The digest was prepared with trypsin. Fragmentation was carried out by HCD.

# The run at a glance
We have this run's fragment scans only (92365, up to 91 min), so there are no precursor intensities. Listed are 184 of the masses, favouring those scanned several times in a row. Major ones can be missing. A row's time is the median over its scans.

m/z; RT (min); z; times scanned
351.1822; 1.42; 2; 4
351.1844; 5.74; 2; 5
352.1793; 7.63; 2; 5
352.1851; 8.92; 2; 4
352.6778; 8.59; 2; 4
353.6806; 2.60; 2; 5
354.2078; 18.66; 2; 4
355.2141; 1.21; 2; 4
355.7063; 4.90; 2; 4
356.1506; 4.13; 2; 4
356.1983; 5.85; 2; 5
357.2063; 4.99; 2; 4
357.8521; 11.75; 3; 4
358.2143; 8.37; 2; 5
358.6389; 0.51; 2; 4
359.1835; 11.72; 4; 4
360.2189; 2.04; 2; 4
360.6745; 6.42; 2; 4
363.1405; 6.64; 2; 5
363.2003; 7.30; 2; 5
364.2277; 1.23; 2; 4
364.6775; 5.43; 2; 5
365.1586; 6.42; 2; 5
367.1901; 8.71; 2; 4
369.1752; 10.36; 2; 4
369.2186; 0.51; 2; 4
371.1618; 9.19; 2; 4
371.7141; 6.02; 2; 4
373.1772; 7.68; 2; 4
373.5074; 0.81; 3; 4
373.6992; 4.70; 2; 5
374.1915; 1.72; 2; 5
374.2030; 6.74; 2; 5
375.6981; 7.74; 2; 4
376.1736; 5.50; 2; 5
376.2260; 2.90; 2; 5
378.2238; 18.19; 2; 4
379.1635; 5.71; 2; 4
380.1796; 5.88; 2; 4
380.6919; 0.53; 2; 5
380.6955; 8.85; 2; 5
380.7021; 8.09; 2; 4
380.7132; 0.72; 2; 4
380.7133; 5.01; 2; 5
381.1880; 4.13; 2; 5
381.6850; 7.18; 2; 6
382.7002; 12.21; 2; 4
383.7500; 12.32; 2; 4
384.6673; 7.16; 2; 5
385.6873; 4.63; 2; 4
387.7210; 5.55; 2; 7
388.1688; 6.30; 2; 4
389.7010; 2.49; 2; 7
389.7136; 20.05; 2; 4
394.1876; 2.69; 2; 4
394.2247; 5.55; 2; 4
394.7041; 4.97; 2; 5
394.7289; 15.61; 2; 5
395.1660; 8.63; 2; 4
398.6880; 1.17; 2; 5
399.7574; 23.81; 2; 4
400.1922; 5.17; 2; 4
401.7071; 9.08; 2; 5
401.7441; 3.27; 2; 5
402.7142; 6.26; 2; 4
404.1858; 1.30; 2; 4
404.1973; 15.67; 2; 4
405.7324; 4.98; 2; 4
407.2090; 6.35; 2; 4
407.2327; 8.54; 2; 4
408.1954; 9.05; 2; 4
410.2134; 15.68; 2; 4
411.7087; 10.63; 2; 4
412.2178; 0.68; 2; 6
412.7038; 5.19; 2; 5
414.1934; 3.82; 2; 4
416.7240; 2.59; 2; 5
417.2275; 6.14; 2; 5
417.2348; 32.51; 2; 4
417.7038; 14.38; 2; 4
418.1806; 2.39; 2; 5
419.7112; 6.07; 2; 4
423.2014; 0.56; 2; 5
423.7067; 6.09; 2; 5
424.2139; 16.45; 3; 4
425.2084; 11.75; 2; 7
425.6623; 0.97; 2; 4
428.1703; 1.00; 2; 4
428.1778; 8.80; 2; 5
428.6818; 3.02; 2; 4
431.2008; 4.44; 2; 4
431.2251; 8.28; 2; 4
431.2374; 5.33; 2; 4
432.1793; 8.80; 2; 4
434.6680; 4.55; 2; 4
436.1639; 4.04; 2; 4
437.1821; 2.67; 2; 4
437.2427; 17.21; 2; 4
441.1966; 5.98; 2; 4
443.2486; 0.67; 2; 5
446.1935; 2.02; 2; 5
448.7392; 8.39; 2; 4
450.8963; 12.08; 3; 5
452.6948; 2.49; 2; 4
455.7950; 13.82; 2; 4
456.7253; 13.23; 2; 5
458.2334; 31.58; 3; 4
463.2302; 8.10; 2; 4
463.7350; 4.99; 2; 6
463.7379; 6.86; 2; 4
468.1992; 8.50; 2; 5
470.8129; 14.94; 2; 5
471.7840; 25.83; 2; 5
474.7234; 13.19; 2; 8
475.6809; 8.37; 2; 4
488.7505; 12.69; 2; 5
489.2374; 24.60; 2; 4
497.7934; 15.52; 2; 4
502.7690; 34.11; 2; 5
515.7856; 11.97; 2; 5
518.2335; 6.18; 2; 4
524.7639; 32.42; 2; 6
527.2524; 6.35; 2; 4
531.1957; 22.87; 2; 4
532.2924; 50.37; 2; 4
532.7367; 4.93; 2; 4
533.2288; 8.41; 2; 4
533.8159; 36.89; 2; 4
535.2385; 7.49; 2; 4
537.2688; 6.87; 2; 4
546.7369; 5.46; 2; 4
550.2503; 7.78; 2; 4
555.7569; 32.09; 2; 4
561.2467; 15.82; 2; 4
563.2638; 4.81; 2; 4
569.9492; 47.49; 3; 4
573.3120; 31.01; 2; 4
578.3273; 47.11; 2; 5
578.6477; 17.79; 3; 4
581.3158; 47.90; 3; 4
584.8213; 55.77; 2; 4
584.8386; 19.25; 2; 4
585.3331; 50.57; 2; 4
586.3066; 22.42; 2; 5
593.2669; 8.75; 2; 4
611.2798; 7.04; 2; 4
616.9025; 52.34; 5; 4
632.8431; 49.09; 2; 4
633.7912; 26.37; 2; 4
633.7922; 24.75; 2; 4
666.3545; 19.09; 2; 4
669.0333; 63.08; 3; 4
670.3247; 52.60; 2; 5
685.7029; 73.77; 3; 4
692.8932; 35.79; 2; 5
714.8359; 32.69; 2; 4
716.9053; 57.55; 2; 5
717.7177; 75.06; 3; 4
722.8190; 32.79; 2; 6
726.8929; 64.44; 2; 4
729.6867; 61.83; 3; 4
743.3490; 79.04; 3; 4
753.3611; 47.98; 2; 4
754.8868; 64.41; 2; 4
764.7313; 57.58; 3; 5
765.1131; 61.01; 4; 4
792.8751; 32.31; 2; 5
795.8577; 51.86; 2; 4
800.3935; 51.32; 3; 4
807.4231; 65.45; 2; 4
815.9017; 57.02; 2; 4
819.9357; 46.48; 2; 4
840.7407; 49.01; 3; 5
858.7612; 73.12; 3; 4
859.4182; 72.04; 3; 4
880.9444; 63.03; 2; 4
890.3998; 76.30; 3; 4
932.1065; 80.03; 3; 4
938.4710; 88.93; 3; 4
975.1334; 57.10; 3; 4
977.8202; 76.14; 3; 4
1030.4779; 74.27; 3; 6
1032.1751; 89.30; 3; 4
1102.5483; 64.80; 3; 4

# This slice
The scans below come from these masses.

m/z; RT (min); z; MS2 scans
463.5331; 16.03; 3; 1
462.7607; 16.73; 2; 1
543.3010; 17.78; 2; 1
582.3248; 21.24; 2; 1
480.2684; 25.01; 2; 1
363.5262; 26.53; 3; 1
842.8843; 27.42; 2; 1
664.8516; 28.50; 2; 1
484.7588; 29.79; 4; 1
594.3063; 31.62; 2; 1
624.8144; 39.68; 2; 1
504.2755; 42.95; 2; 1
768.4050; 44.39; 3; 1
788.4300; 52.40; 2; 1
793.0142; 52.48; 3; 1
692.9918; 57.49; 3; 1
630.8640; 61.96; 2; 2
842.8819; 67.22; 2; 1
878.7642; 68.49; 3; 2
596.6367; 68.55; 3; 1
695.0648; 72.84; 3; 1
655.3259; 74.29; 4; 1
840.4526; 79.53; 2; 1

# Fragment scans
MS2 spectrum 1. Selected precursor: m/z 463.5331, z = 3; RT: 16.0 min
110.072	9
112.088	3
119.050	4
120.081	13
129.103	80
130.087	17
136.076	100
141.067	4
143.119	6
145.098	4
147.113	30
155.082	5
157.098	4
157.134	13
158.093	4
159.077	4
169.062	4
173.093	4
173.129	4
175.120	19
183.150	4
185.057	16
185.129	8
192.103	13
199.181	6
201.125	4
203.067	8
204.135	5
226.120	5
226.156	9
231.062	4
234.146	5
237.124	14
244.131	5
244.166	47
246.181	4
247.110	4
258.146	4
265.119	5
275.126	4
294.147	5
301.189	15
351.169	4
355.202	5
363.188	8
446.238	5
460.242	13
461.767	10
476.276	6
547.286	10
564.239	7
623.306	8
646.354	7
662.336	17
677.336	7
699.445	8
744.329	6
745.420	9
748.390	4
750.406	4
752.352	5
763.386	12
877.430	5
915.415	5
Peptide matches:
1. DDDKYEYSEPK (99%)
Assignments: 136.076 is immonium Y; 129.103 is y1-H2O; 244.166 is y2; 147.113 is y1; 130.087 is y1-NH3; 460.242 is y4; 226.156 is y2-H2O; 203.067 is a2; 623.306 is y5; 355.202 is y3-H2O; 915.415 is y7; 752.352 is y6; 231.062 is b2

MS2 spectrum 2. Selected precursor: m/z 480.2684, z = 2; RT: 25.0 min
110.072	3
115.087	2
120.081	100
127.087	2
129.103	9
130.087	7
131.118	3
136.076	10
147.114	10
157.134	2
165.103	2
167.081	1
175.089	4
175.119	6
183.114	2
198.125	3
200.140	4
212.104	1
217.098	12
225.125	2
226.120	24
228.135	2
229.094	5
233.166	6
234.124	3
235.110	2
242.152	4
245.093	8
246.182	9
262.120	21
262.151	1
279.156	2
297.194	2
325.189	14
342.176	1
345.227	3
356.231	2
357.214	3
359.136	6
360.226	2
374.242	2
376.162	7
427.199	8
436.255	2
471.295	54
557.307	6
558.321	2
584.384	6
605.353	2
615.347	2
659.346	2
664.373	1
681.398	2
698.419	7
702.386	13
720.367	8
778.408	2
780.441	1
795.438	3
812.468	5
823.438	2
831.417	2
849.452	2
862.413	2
Peptide matches:
1. FNNIPQVK (99%)
Assignments: 120.081 is immonium F; 471.295 is y4; 226.120 is internal PQ; 262.120 is b2; 325.189 is internal NIP; 147.114 is y1; 129.103 is y1-H2O; 246.182 is y2; 245.093 is b2-NH3; 698.419 is y6; 376.162 is b3; 130.087 is y1-NH3; 359.136 is b3-NH3; 584.384 is y5; 229.094 is internal NN; 812.468 is y7; 200.140 is internal NI-CO; 234.124 is a2; 795.438 is y7-NH3; 357.214 is y3-NH3; 198.125 is internal PQ-CO; 356.231 is y3-H2O; 374.242 is y3; 228.135 is internal NI; 681.398 is y6-NH3; 342.176 is internal NNI

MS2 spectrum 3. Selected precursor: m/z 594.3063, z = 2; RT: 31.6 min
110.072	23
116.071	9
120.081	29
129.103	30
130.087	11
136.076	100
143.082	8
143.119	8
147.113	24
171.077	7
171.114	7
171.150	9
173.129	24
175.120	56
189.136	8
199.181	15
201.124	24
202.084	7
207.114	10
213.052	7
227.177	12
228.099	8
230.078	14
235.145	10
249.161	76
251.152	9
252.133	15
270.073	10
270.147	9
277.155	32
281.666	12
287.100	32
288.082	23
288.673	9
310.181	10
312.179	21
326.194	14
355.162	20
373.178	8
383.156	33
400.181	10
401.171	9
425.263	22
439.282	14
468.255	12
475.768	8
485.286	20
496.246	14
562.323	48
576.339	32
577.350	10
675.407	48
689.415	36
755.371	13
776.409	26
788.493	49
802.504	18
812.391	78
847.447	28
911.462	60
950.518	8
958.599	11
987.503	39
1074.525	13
Peptide matches:
1. LYVGGSTSFTR (99%)
Assignments: 136.076 is immonium Y; 812.391 is y8; 249.161 is a2; 911.462 is y9; 175.120 is y1; 277.155 is b2; 120.081 is immonium F; 755.371 is y7; 1074.525 is y10; 202.084 is internal GGS
Likely co-fragmented peptide: DNGLLLHIHR (2+, m/z 594.34): 230.078 is b2; 287.100 is b3; 312.179 is y2; 400.181 is b4; 425.263 is y3; 562.323 is y4; 675.407 is y5; 788.493 is y6; 958.599 is y8

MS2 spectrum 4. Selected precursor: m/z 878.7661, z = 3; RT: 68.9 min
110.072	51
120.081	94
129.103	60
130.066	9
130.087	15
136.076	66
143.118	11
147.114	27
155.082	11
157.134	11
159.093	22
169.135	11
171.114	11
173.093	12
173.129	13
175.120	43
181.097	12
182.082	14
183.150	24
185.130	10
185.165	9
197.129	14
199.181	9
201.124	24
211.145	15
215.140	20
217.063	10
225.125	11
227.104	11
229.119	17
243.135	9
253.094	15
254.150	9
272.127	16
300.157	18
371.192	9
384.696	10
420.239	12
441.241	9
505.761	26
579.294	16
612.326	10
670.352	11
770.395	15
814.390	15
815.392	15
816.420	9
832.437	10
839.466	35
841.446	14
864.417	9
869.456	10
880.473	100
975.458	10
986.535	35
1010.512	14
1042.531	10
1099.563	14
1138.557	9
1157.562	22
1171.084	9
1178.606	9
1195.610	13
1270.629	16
Peptide matches:
1. RDHM(ox)VLLEFVTAAGITHGMDELY (45%)
Assignments: 120.081 is immonium F; 136.076 is immonium Y; 110.072 is immonium H; 505.761 is b8++; 579.294 is b9++; 770.395 is b14-NH3++; 1010.512 is b8; 182.082 is y1; 670.352 is b11-H2O++; 384.696 is b6++; 441.241 is b7++

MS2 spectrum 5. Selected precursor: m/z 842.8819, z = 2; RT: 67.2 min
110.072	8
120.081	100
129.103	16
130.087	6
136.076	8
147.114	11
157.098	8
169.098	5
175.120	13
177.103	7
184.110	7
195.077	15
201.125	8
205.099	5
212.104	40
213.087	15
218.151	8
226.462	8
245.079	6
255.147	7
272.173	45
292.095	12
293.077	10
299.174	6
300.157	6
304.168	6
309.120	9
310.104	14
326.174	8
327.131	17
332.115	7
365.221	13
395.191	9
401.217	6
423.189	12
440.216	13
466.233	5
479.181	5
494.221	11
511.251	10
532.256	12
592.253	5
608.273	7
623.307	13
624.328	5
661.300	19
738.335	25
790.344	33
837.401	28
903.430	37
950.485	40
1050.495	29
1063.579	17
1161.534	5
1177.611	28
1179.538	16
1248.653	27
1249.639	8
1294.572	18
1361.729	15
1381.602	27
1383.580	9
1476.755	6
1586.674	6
Peptide matches:
1. VGFSDEFLEEMEPR (99%)
Assignments: 120.081 is immonium F; 272.173 is y2; 903.430 is y7; 790.344 is y6; 1050.495 is y8; 1381.602 is y11; 661.300 is y5; 1294.572 is y10; 129.103 is a2; 1179.538 is y9; 175.120 is y1; 532.256 is y4; 157.098 is b2; 177.103 is internal GF-CO; 255.147 is y2-NH3; 304.168 is b3; 245.079 is internal DE; 401.217 is y3; 205.099 is internal GF; 479.181 is internal FSDE; 1161.534 is y9-H2O

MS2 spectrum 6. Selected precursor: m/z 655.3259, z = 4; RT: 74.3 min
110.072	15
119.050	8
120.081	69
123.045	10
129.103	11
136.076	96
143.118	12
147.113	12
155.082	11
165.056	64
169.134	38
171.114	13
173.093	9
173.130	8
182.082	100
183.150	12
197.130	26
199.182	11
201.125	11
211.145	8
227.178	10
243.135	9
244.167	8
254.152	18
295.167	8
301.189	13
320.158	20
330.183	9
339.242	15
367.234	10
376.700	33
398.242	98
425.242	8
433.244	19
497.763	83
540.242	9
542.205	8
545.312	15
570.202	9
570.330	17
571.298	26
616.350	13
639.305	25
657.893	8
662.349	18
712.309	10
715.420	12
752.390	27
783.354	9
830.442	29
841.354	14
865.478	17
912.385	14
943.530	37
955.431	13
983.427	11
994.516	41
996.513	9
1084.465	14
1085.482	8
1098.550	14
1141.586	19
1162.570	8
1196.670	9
Peptide matches:
1. RDHMVLLEFVTAAGITHGMDELY (90%)
Assignments: 182.082 is y1; 136.076 is immonium Y; 497.763 is b8++; 120.081 is immonium F; 994.516 is b8; 376.700 is b6++; 752.390 is b6; 571.298 is b9++; 639.305 is b5; 320.158 is b5++; 433.244 is b7++; 1141.586 is b9; 662.349 is b11-H2O++; 865.478 is b7; 110.072 is immonium H; 171.114 is internal GI; 143.118 is internal GI-CO; 155.082 is internal TA-H2O; 199.182 is internal LL-CO; 201.125 is internal VT; 227.178 is internal LL; 243.135 is internal LE; 173.093 is internal TA; 540.242 is b4; 1162.570 is b21++; 295.167 is y2; 173.130 is internal VT-CO

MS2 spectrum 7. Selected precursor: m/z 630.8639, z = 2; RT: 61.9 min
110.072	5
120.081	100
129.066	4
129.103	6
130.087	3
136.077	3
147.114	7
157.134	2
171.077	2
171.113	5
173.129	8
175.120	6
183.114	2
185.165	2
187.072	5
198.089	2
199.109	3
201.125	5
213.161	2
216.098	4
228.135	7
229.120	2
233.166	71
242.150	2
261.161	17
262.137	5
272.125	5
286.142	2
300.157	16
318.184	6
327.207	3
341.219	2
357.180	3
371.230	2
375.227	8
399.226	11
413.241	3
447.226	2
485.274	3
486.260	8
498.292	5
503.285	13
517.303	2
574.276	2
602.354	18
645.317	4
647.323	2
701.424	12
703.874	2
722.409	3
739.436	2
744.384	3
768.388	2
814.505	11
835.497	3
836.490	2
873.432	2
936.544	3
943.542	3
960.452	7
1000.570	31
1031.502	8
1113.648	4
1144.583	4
Peptide matches:
1. FLGELVVQLDK (99%)
Assignments: 120.081 is immonium F; 233.166 is a2; 1000.570 is y9; 602.354 is y5; 261.161 is b2; 300.157 is internal LGE; 503.285 is y4; 701.424 is y6; 399.226 is internal GELV; 814.505 is y7; 486.260 is y4-NH3; 375.227 is y3; 228.135 is internal VQ; 147.114 is y1; 318.184 is b3; 129.103 is y1-H2O; 171.113 is internal LG; 262.137 is y2; 187.072 is internal GE; 201.125 is internal LD-CO; 1113.648 is y10; 485.274 is y4-H2O; 130.087 is y1-NH3; 943.542 is y8; 357.180 is internal QLD; 413.241 is internal LGEL; 185.165 is internal LV-CO; 213.161 is internal LV; 229.120 is internal LD; 447.226 is b4; 341.219 is internal VQL; 242.150 is internal QL
Likely co-fragmented peptide: GASIGDVFLASEVAFHDR (3+, m/z 630.98): 129.066 is b2; 175.120 is y1; 216.098 is b3; 574.276 is y4; 645.317 is y5; 744.384 is y6; 960.452 is y8; 1031.502 is y9; 1144.583 is y10

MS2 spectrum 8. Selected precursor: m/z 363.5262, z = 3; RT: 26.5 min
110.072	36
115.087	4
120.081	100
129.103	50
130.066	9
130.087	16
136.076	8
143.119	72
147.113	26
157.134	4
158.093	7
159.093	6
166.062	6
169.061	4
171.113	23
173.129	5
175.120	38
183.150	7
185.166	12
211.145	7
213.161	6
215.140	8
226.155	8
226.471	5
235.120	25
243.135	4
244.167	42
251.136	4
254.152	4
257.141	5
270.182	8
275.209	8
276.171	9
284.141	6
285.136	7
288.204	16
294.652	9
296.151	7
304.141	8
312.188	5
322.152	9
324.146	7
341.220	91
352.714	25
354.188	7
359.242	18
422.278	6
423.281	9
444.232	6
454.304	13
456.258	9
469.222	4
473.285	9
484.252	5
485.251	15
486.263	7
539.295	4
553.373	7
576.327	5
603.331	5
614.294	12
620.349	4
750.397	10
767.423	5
Peptide matches:
1. SPHFFNAIR (99%)
Assignments: 120.081 is immonium F; 175.120 is y1; 110.072 is immonium H; 359.242 is y3; 288.204 is y2; 750.397 is y6-NH3; 473.285 is y4; 322.152 is b3; 456.258 is y4-NH3; 304.141 is b3-H2O; 158.093 is y1-NH3; 444.232 is y7-NH3++; 767.423 is y6; 603.331 is y5-NH3; 469.222 is b4; 620.349 is y5

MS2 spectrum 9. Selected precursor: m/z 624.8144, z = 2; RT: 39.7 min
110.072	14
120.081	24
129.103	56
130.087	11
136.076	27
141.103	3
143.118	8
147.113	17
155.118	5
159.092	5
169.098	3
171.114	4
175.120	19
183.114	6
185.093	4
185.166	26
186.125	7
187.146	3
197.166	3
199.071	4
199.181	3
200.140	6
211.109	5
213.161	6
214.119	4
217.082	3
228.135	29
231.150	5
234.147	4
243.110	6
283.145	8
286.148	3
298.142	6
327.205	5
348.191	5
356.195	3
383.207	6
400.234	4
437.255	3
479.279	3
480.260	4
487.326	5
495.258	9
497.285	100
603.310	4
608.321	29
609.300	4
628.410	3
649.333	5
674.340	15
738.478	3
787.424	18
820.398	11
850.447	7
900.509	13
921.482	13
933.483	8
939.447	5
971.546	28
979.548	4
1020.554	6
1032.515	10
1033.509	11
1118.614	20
Peptide matches:
1. DTVLGNPDVYR (85%)
Assignments: 136.076 is immonium Y; 175.120 is y1; 820.398 is y7; 933.483 is y8; 298.142 is b3-H2O; 649.333 is y5; 199.071 is b2-H2O; 437.255 is y3; 217.082 is b2

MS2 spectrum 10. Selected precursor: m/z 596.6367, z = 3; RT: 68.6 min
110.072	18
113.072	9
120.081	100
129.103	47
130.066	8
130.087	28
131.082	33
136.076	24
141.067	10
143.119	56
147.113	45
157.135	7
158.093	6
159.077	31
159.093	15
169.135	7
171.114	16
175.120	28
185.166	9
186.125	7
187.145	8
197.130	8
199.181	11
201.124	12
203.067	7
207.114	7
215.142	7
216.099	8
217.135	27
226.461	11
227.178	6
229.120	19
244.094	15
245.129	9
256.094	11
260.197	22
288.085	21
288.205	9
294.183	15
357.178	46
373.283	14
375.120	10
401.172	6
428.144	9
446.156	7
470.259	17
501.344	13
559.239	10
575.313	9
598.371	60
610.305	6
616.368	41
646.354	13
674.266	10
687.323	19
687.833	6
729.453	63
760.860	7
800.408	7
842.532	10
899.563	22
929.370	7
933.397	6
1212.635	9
Peptide matches:
1. ASDGDLDNTGIIDQILK (99%)
Assignments: 729.453 is y6; 129.103 is y1-H2O; 357.178 is internal IDQ; 147.113 is y1; 616.368 is y5; 131.082 is a2; 159.077 is b2; 130.087 is y1-NH3; 899.563 is y8; 260.197 is y2; 288.085 is internal DGD; 373.283 is y3; 501.344 is y4; 256.094 is b3-H2O; 559.239 is b6; 674.266 is b7; 141.067 is b2-H2O; 842.532 is y7; 375.120 is internal SDGD; 428.144 is b5-H2O; 187.145 is y3++; 446.156 is b5

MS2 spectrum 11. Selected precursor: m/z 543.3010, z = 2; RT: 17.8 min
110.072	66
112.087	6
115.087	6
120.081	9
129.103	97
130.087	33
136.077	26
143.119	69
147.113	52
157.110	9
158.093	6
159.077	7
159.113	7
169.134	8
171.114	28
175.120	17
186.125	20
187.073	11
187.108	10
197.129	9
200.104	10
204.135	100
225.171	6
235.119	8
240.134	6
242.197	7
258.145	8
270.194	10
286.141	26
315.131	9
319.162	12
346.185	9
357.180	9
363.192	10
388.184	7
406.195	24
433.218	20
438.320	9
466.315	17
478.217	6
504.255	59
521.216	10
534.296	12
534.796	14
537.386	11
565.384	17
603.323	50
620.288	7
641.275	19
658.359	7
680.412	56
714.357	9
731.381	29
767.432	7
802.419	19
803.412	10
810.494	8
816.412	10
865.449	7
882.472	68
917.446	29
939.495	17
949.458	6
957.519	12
Peptide matches:
1. RLPVVDSDGK (99%)
Assignments: 204.135 is y2; 129.103 is y1-H2O; 882.472 is b8; 680.412 is b6; 147.113 is y1; 130.087 is y1-NH3; 406.195 is y4; 186.125 is y2-H2O; 466.315 is b4; 565.384 is b5; 939.495 is b9; 534.796 is p-H2O++ iso1; 534.296 is p-H2O++; 319.162 is y3; 537.386 is a5; 270.194 is b2; 816.412 is y8; 187.108 is y2-NH3; 438.320 is a4; 388.184 is y4-H2O; 620.288 is y6; 242.197 is a2; 865.449 is b8-NH3; 112.087 is immonium R-NH3
Likely co-fragmented peptide: GIDAQVASGGGR (2+, m/z 544.28): 171.114 is b2; 175.120 is y1; 286.141 is b3; 346.185 is y4; 357.180 is b4; 433.218 is y5; 504.255 is y6; 603.323 is y7; 731.381 is y8; 802.419 is y9; 917.446 is y10

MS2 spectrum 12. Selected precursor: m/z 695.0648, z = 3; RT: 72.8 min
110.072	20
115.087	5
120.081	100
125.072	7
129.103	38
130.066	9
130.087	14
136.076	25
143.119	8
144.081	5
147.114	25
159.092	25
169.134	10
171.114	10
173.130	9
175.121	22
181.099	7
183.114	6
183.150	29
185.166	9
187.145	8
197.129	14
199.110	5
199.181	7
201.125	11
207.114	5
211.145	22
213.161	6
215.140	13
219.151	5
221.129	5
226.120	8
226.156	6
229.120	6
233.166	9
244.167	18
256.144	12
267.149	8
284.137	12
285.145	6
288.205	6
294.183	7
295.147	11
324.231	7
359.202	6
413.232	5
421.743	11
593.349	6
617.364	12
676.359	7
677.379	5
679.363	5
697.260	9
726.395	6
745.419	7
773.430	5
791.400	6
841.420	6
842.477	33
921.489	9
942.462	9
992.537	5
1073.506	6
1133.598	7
Peptide matches:
1. LPILPTTTIGSFPQTVELR (90%)
Assignments: 120.081 is immonium F; 842.477 is y7; 183.150 is a2; 211.145 is b2; 175.121 is y1; 617.364 is y5; 421.743 is y7++; 1133.598 is y10; 324.231 is b3; 745.419 is y6; 288.205 is y2; 413.232 is y7-NH3++

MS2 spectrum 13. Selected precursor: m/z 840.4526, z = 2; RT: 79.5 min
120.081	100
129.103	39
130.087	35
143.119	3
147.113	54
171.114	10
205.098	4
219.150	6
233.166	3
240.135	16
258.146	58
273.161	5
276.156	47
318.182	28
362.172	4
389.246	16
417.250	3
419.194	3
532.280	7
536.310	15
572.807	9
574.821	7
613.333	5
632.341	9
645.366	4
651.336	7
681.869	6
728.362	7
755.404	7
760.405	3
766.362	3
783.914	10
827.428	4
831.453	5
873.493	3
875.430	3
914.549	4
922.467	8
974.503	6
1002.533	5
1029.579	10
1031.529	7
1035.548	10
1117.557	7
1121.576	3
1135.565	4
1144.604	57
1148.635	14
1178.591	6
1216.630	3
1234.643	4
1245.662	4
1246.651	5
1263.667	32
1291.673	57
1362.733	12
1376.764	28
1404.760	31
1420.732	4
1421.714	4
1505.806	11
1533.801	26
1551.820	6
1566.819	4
Peptide matches:
1. LGFVDLLRDDFIEK (99%)
Assignments: 120.081 is immonium F; 258.146 is y2-H2O; 1144.604 is b10; 1291.673 is b11; 147.113 is y1; 276.156 is y2; 129.103 is y1-H2O; 130.087 is y1-NH3; 1263.667 is y10; 1404.760 is b12; 318.182 is b3; 1376.764 is a12; 1533.801 is b13; 536.310 is y4; 1148.635 is y9; 1362.733 is y11; 1505.806 is a13; 783.914 is y13++; 171.114 is b2; 1029.579 is b9; 1035.548 is y8; 632.341 is y10++; 572.807 is b10++; 922.467 is y7; 532.280 is b5; 755.404 is y12++; 574.821 is y9++; 651.336 is y5; 681.869 is y11++; 831.453 is p-H2O++; 1566.819 is y13; 914.549 is b8; 1245.662 is y10-H2O; 362.172 is internal FVD; 205.098 is internal GF; 645.366 is b6; 766.362 is y6; 419.194 is internal GFVD; 143.119 is a2; 417.250 is b4

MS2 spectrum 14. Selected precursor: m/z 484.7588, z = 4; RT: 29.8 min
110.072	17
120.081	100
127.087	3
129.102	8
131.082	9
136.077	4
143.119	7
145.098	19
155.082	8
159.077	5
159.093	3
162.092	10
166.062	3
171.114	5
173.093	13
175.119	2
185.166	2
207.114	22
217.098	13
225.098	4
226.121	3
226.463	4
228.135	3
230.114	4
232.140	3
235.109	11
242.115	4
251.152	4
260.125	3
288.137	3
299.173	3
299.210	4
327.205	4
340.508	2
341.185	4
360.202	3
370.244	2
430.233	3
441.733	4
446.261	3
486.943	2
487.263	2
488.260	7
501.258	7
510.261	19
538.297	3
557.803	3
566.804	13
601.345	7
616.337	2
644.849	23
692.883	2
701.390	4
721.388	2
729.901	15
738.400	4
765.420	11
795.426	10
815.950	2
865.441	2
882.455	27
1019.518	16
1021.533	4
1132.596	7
Peptide matches:
1. FSATAGLGVIHSGHLQQGR (99%)
Assignments: 120.081 is immonium F; 882.455 is y8; 644.849 is y12++; 207.114 is a2; 510.261 is y9++; 145.098 is internal AT-CO; 110.072 is immonium H; 1019.518 is y9; 729.901 is y14++; 566.804 is y10++; 173.093 is internal AT; 217.098 is b2-H2O; 765.420 is y15++; 235.109 is b2; 795.426 is y7; 131.082 is internal SA-CO; 155.082 is internal AT-H2O; 488.260 is y4; 501.258 is y9-H2O++; 601.345 is y5; 1132.596 is y10; 143.119 is internal GL-CO; 159.077 is internal SA; 171.114 is internal GL; 441.733 is y8++; 242.115 is internal SAT-H2O; 251.152 is internal IH; 327.205 is internal GLGV; 230.114 is internal TAG; 738.400 is y6; 225.098 is internal HS; 701.390 is y13++; 360.202 is y3; 299.173 is internal AGLG; 288.137 is b3-H2O; 557.803 is y10-H2O++; 430.233 is y12+++; 260.125 is internal SAT; 228.135 is internal GLG; 232.140 is y2; 692.883 is y13-NH3++; 175.119 is y1; 815.950 is y16++; 340.508 is y9+++; 616.337 is y11++; 865.441 is y8-NH3; 486.943 is y14+++

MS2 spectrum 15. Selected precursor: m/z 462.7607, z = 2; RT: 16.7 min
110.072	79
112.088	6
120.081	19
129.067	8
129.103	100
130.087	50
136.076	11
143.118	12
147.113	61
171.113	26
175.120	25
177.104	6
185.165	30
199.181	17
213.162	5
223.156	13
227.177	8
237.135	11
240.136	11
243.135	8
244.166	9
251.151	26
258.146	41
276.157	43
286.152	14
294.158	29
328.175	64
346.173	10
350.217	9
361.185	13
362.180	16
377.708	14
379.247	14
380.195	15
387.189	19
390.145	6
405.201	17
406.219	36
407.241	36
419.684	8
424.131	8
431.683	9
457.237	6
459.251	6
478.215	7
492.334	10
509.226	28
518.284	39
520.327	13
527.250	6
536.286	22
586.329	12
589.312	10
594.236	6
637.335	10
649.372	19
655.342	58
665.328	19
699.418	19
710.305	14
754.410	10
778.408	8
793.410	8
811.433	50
Peptide matches:
1. LGVHLEEK (99%)
Assignments: 129.103 is y1-H2O; 110.072 is immonium H; 328.175 is y5++; 147.113 is y1; 655.342 is y5; 130.087 is y1-NH3; 811.433 is y7; 276.157 is y2; 258.146 is y2-H2O; 518.284 is y4; 406.219 is y7++; 407.241 is b4; 294.158 is internal GVH; 171.113 is b2; 251.151 is internal HL; 387.189 is y3-H2O; 649.372 is b6; 405.201 is y3; 380.195 is internal HLE; 377.708 is y6++; 379.247 is a4; 520.327 is b5; 223.156 is internal HL-CO; 143.118 is a2; 237.135 is internal VH; 637.335 is y5-H2O; 492.334 is a5; 754.410 is y6; 243.135 is internal LE; 778.408 is b7

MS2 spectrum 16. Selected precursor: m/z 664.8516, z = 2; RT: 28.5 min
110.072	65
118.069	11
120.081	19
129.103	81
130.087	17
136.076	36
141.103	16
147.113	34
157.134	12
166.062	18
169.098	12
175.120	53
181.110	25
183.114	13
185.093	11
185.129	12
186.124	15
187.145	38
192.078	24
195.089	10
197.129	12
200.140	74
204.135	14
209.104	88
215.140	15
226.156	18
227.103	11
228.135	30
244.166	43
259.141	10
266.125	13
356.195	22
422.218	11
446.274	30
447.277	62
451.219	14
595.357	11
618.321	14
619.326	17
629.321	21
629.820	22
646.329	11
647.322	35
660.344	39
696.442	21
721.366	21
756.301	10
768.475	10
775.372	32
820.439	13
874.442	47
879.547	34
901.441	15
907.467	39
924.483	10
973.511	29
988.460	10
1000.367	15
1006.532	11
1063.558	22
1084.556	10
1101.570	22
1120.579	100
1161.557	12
Peptide matches:
1. NIQVVDGSNNLR (90%)
Assignments: 200.140 is a2; 175.120 is y1; 874.442 is y8; 660.344 is y6; 775.372 is y7; 228.135 is b2; 973.511 is y9; 356.195 is b3; 1101.570 is y10
Likely co-fragmented peptide: AHGGVSVFGGVGER (2+, m/z 664.84): 209.104 is b2; 266.125 is b3; 422.218 is b5; 721.366 is y7; 820.439 is y8; 907.467 is y9; 1006.532 is y10; 1063.558 is y11; 1120.579 is y12

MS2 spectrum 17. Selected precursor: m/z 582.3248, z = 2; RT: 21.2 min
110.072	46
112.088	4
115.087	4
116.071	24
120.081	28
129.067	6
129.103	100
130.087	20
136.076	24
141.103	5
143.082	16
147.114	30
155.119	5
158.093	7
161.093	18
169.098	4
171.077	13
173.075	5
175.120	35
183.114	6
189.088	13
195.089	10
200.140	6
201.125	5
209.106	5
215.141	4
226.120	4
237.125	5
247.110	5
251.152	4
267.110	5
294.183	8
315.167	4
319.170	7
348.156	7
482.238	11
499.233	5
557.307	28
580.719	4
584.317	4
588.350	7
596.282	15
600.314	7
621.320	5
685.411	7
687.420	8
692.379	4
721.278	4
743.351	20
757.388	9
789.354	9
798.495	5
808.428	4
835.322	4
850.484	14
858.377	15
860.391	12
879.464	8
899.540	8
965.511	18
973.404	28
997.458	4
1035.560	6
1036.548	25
Peptide matches:
1. KGVAATNDIFK (90%)
Assignments: 129.103 is y1-H2O; 147.114 is y1; 120.081 is immonium F; 130.087 is y1-NH3; 757.388 is b8; 294.183 is y2; 879.464 is y8; 1035.560 is y10; 808.428 is y7; 169.098 is b2-NH3
Likely co-fragmented peptide: STDDFNYGSR (2+, m/z 581.24): 175.120 is y1; 189.088 is b2; 482.238 is y4; 596.282 is y5; 743.351 is y6; 858.377 is y7; 973.404 is y8

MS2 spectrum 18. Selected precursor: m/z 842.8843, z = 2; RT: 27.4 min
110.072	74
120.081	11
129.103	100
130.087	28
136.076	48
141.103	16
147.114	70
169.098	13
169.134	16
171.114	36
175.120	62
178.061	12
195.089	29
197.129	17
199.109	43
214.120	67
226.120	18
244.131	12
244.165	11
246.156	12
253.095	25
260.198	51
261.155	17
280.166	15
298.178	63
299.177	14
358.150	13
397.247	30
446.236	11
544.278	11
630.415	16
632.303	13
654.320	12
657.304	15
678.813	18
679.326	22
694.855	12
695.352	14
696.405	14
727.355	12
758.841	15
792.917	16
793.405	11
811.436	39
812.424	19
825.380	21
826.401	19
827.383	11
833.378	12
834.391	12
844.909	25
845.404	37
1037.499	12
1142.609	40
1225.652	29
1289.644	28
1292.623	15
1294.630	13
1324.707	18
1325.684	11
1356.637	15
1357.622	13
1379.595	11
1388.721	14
Peptide matches:
1. APHDLYESYYNANK (90%)
Assignments: 129.103 is y1-H2O; 110.072 is immonium H; 147.114 is y1; 136.076 is immonium Y; 130.087 is y1-NH3; 679.326 is b6-H2O; 261.155 is y2; 141.103 is a2; 758.841 is y12++; 169.098 is b2; 244.131 is y2-NH3; 446.236 is y4

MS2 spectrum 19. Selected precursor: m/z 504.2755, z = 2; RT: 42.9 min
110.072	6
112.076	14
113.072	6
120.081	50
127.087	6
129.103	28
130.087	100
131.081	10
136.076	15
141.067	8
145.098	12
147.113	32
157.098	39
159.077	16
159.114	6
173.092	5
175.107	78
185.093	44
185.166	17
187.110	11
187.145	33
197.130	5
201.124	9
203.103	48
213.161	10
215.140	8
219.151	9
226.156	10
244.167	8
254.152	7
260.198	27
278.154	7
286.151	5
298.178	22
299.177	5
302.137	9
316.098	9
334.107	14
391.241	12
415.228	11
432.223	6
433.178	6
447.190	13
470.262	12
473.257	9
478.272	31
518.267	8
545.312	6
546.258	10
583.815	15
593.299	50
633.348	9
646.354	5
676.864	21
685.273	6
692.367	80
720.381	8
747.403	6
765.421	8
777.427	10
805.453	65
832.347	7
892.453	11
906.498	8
Peptide matches:
1. TTLVDSMLK (99%)
Assignments: 130.087 is y1-NH3; 692.367 is y6; 175.107 is a2; 805.453 is y7; 593.299 is y5; 203.103 is b2; 185.093 is b2-H2O; 187.145 is internal TL-CO; 147.113 is y1; 478.272 is y4; 129.103 is y1-H2O; 260.198 is y2; 298.178 is b3-H2O; 185.166 is internal LV-CO; 334.107 is internal DSM; 447.190 is internal DSML; 391.241 is y3; 213.161 is internal LV; 302.137 is internal VDS; 316.098 is internal DSM-H2O; 906.498 is y8; 215.140 is internal TL; 433.178 is internal VDSM; 197.130 is internal TL-H2O

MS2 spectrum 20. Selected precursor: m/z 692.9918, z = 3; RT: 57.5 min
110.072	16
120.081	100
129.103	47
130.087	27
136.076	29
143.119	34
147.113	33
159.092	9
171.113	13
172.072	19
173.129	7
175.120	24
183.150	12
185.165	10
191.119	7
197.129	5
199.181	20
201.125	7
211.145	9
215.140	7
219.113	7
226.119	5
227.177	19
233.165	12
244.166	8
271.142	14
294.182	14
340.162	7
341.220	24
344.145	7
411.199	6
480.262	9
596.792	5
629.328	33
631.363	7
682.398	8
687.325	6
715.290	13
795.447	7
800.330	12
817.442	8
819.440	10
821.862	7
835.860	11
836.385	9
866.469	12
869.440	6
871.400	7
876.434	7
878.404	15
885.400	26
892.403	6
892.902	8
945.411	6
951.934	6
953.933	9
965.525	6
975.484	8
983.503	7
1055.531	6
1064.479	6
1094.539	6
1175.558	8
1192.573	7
Peptide matches: unidentified

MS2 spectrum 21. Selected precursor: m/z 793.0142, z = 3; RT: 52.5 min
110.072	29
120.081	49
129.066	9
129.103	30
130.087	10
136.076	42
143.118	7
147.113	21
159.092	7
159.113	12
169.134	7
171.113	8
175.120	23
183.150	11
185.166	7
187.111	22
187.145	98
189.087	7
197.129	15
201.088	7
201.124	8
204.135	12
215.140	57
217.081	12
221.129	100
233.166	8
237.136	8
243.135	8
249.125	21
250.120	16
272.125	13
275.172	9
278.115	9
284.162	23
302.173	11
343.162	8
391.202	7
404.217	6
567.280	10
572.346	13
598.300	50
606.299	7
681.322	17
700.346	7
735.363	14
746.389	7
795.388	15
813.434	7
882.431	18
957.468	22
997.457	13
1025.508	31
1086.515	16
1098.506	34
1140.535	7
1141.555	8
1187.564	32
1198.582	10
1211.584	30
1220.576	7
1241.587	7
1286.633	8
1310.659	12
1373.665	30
Peptide matches:
1. TFSENDDEEVITDFHPYYR (99%)
Assignments: 221.129 is a2; 598.300 is y4; 120.081 is immonium F; 136.076 is immonium Y; 1098.506 is y8; 1211.584 is y9; 110.072 is immonium H; 175.120 is y1; 249.125 is b2; 882.431 is y6; 735.363 is y5; 997.457 is y7; 1310.659 is y10; 606.299 is y9++
Likely co-fragmented peptide: DVGATDPDIFYTNR (2+, m/z 792.37): 272.125 is b3; 343.162 is b4; 700.346 is y5; 813.434 is y6; 1025.508 is y8; 1140.535 is y9; 1241.587 is y10

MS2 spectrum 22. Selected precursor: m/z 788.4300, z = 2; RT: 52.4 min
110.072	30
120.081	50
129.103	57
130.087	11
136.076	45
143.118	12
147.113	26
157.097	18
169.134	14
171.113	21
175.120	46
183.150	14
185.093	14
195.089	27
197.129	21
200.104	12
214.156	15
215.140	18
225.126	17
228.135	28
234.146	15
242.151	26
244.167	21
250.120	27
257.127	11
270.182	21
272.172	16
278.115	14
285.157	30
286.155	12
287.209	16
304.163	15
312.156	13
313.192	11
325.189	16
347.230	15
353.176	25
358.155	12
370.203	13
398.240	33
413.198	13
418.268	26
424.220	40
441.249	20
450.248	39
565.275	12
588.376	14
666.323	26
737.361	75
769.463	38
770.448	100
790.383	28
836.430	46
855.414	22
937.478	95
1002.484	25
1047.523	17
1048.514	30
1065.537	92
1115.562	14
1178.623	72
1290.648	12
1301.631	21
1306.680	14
Peptide matches:
1. LGVQLQTVATDFQR (99%)
Assignments: 937.478 is y8; 1065.537 is y9; 737.361 is y6; 1178.623 is y10; 129.103 is internal GV-CO; 120.081 is immonium F; 836.430 is y7; 175.120 is y1; 450.248 is y3; 398.240 is b4; 1048.514 is y9-NH3; 285.157 is internal GVQ; 228.135 is internal VQ; 242.151 is internal QL; 666.323 is y5; 171.113 is b2; 270.182 is b3; 157.097 is internal GV; 1047.523 is y9-H2O; 214.156 is internal QL-CO; 1306.680 is y11; 565.275 is y4; 286.155 is y2-NH3; 143.118 is a2

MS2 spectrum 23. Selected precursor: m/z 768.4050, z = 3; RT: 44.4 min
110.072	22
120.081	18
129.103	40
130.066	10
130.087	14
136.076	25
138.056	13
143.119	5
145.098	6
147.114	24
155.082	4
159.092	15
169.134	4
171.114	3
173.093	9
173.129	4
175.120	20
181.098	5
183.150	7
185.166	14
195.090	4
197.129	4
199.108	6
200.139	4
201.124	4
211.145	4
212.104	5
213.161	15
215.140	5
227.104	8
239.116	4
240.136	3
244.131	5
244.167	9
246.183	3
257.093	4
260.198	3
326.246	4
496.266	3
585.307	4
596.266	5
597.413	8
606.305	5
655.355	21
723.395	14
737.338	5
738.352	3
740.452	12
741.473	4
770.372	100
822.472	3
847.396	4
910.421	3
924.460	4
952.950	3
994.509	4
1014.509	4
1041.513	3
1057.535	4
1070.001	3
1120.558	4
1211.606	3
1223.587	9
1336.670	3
Peptide matches: unknown

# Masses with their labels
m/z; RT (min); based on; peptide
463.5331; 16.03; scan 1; DDDKYEYSEPK
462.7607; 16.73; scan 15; LGVHLEEK
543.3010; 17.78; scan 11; RLPVVDSDGK
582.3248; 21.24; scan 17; KGVAATNDIFK
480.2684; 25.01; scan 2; FNNIPQVK
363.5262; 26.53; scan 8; SPHFFNAIR
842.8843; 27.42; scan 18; APHDLYESYYNANK
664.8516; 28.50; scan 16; NIQVVDGSNNLR
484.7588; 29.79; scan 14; FSATAGLGVIHSGHLQQGR
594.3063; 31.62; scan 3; LYVGGSTSFTR
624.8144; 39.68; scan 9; DTVLGNPDVYR
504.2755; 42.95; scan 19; TTLVDSMLK
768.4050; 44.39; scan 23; unlabelled
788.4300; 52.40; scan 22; LGVQLQTVATDFQR
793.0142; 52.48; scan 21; TFSENDDEEVITDFHPYYR
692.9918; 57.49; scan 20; unlabelled
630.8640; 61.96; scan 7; FLGELVVQLDK
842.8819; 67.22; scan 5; VGFSDEFLEEMEPR
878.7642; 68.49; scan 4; RDHM(ox)VLLEFVTAAGITHGMDELY (only a guess)
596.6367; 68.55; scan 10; ASDGDLDNTGIIDQILK
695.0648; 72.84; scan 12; LPILPTTTIGSFPQTVELR
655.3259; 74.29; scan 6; RDHMVLLEFVTAAGITHGMDELY
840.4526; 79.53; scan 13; LGFVDLLRDDFIEK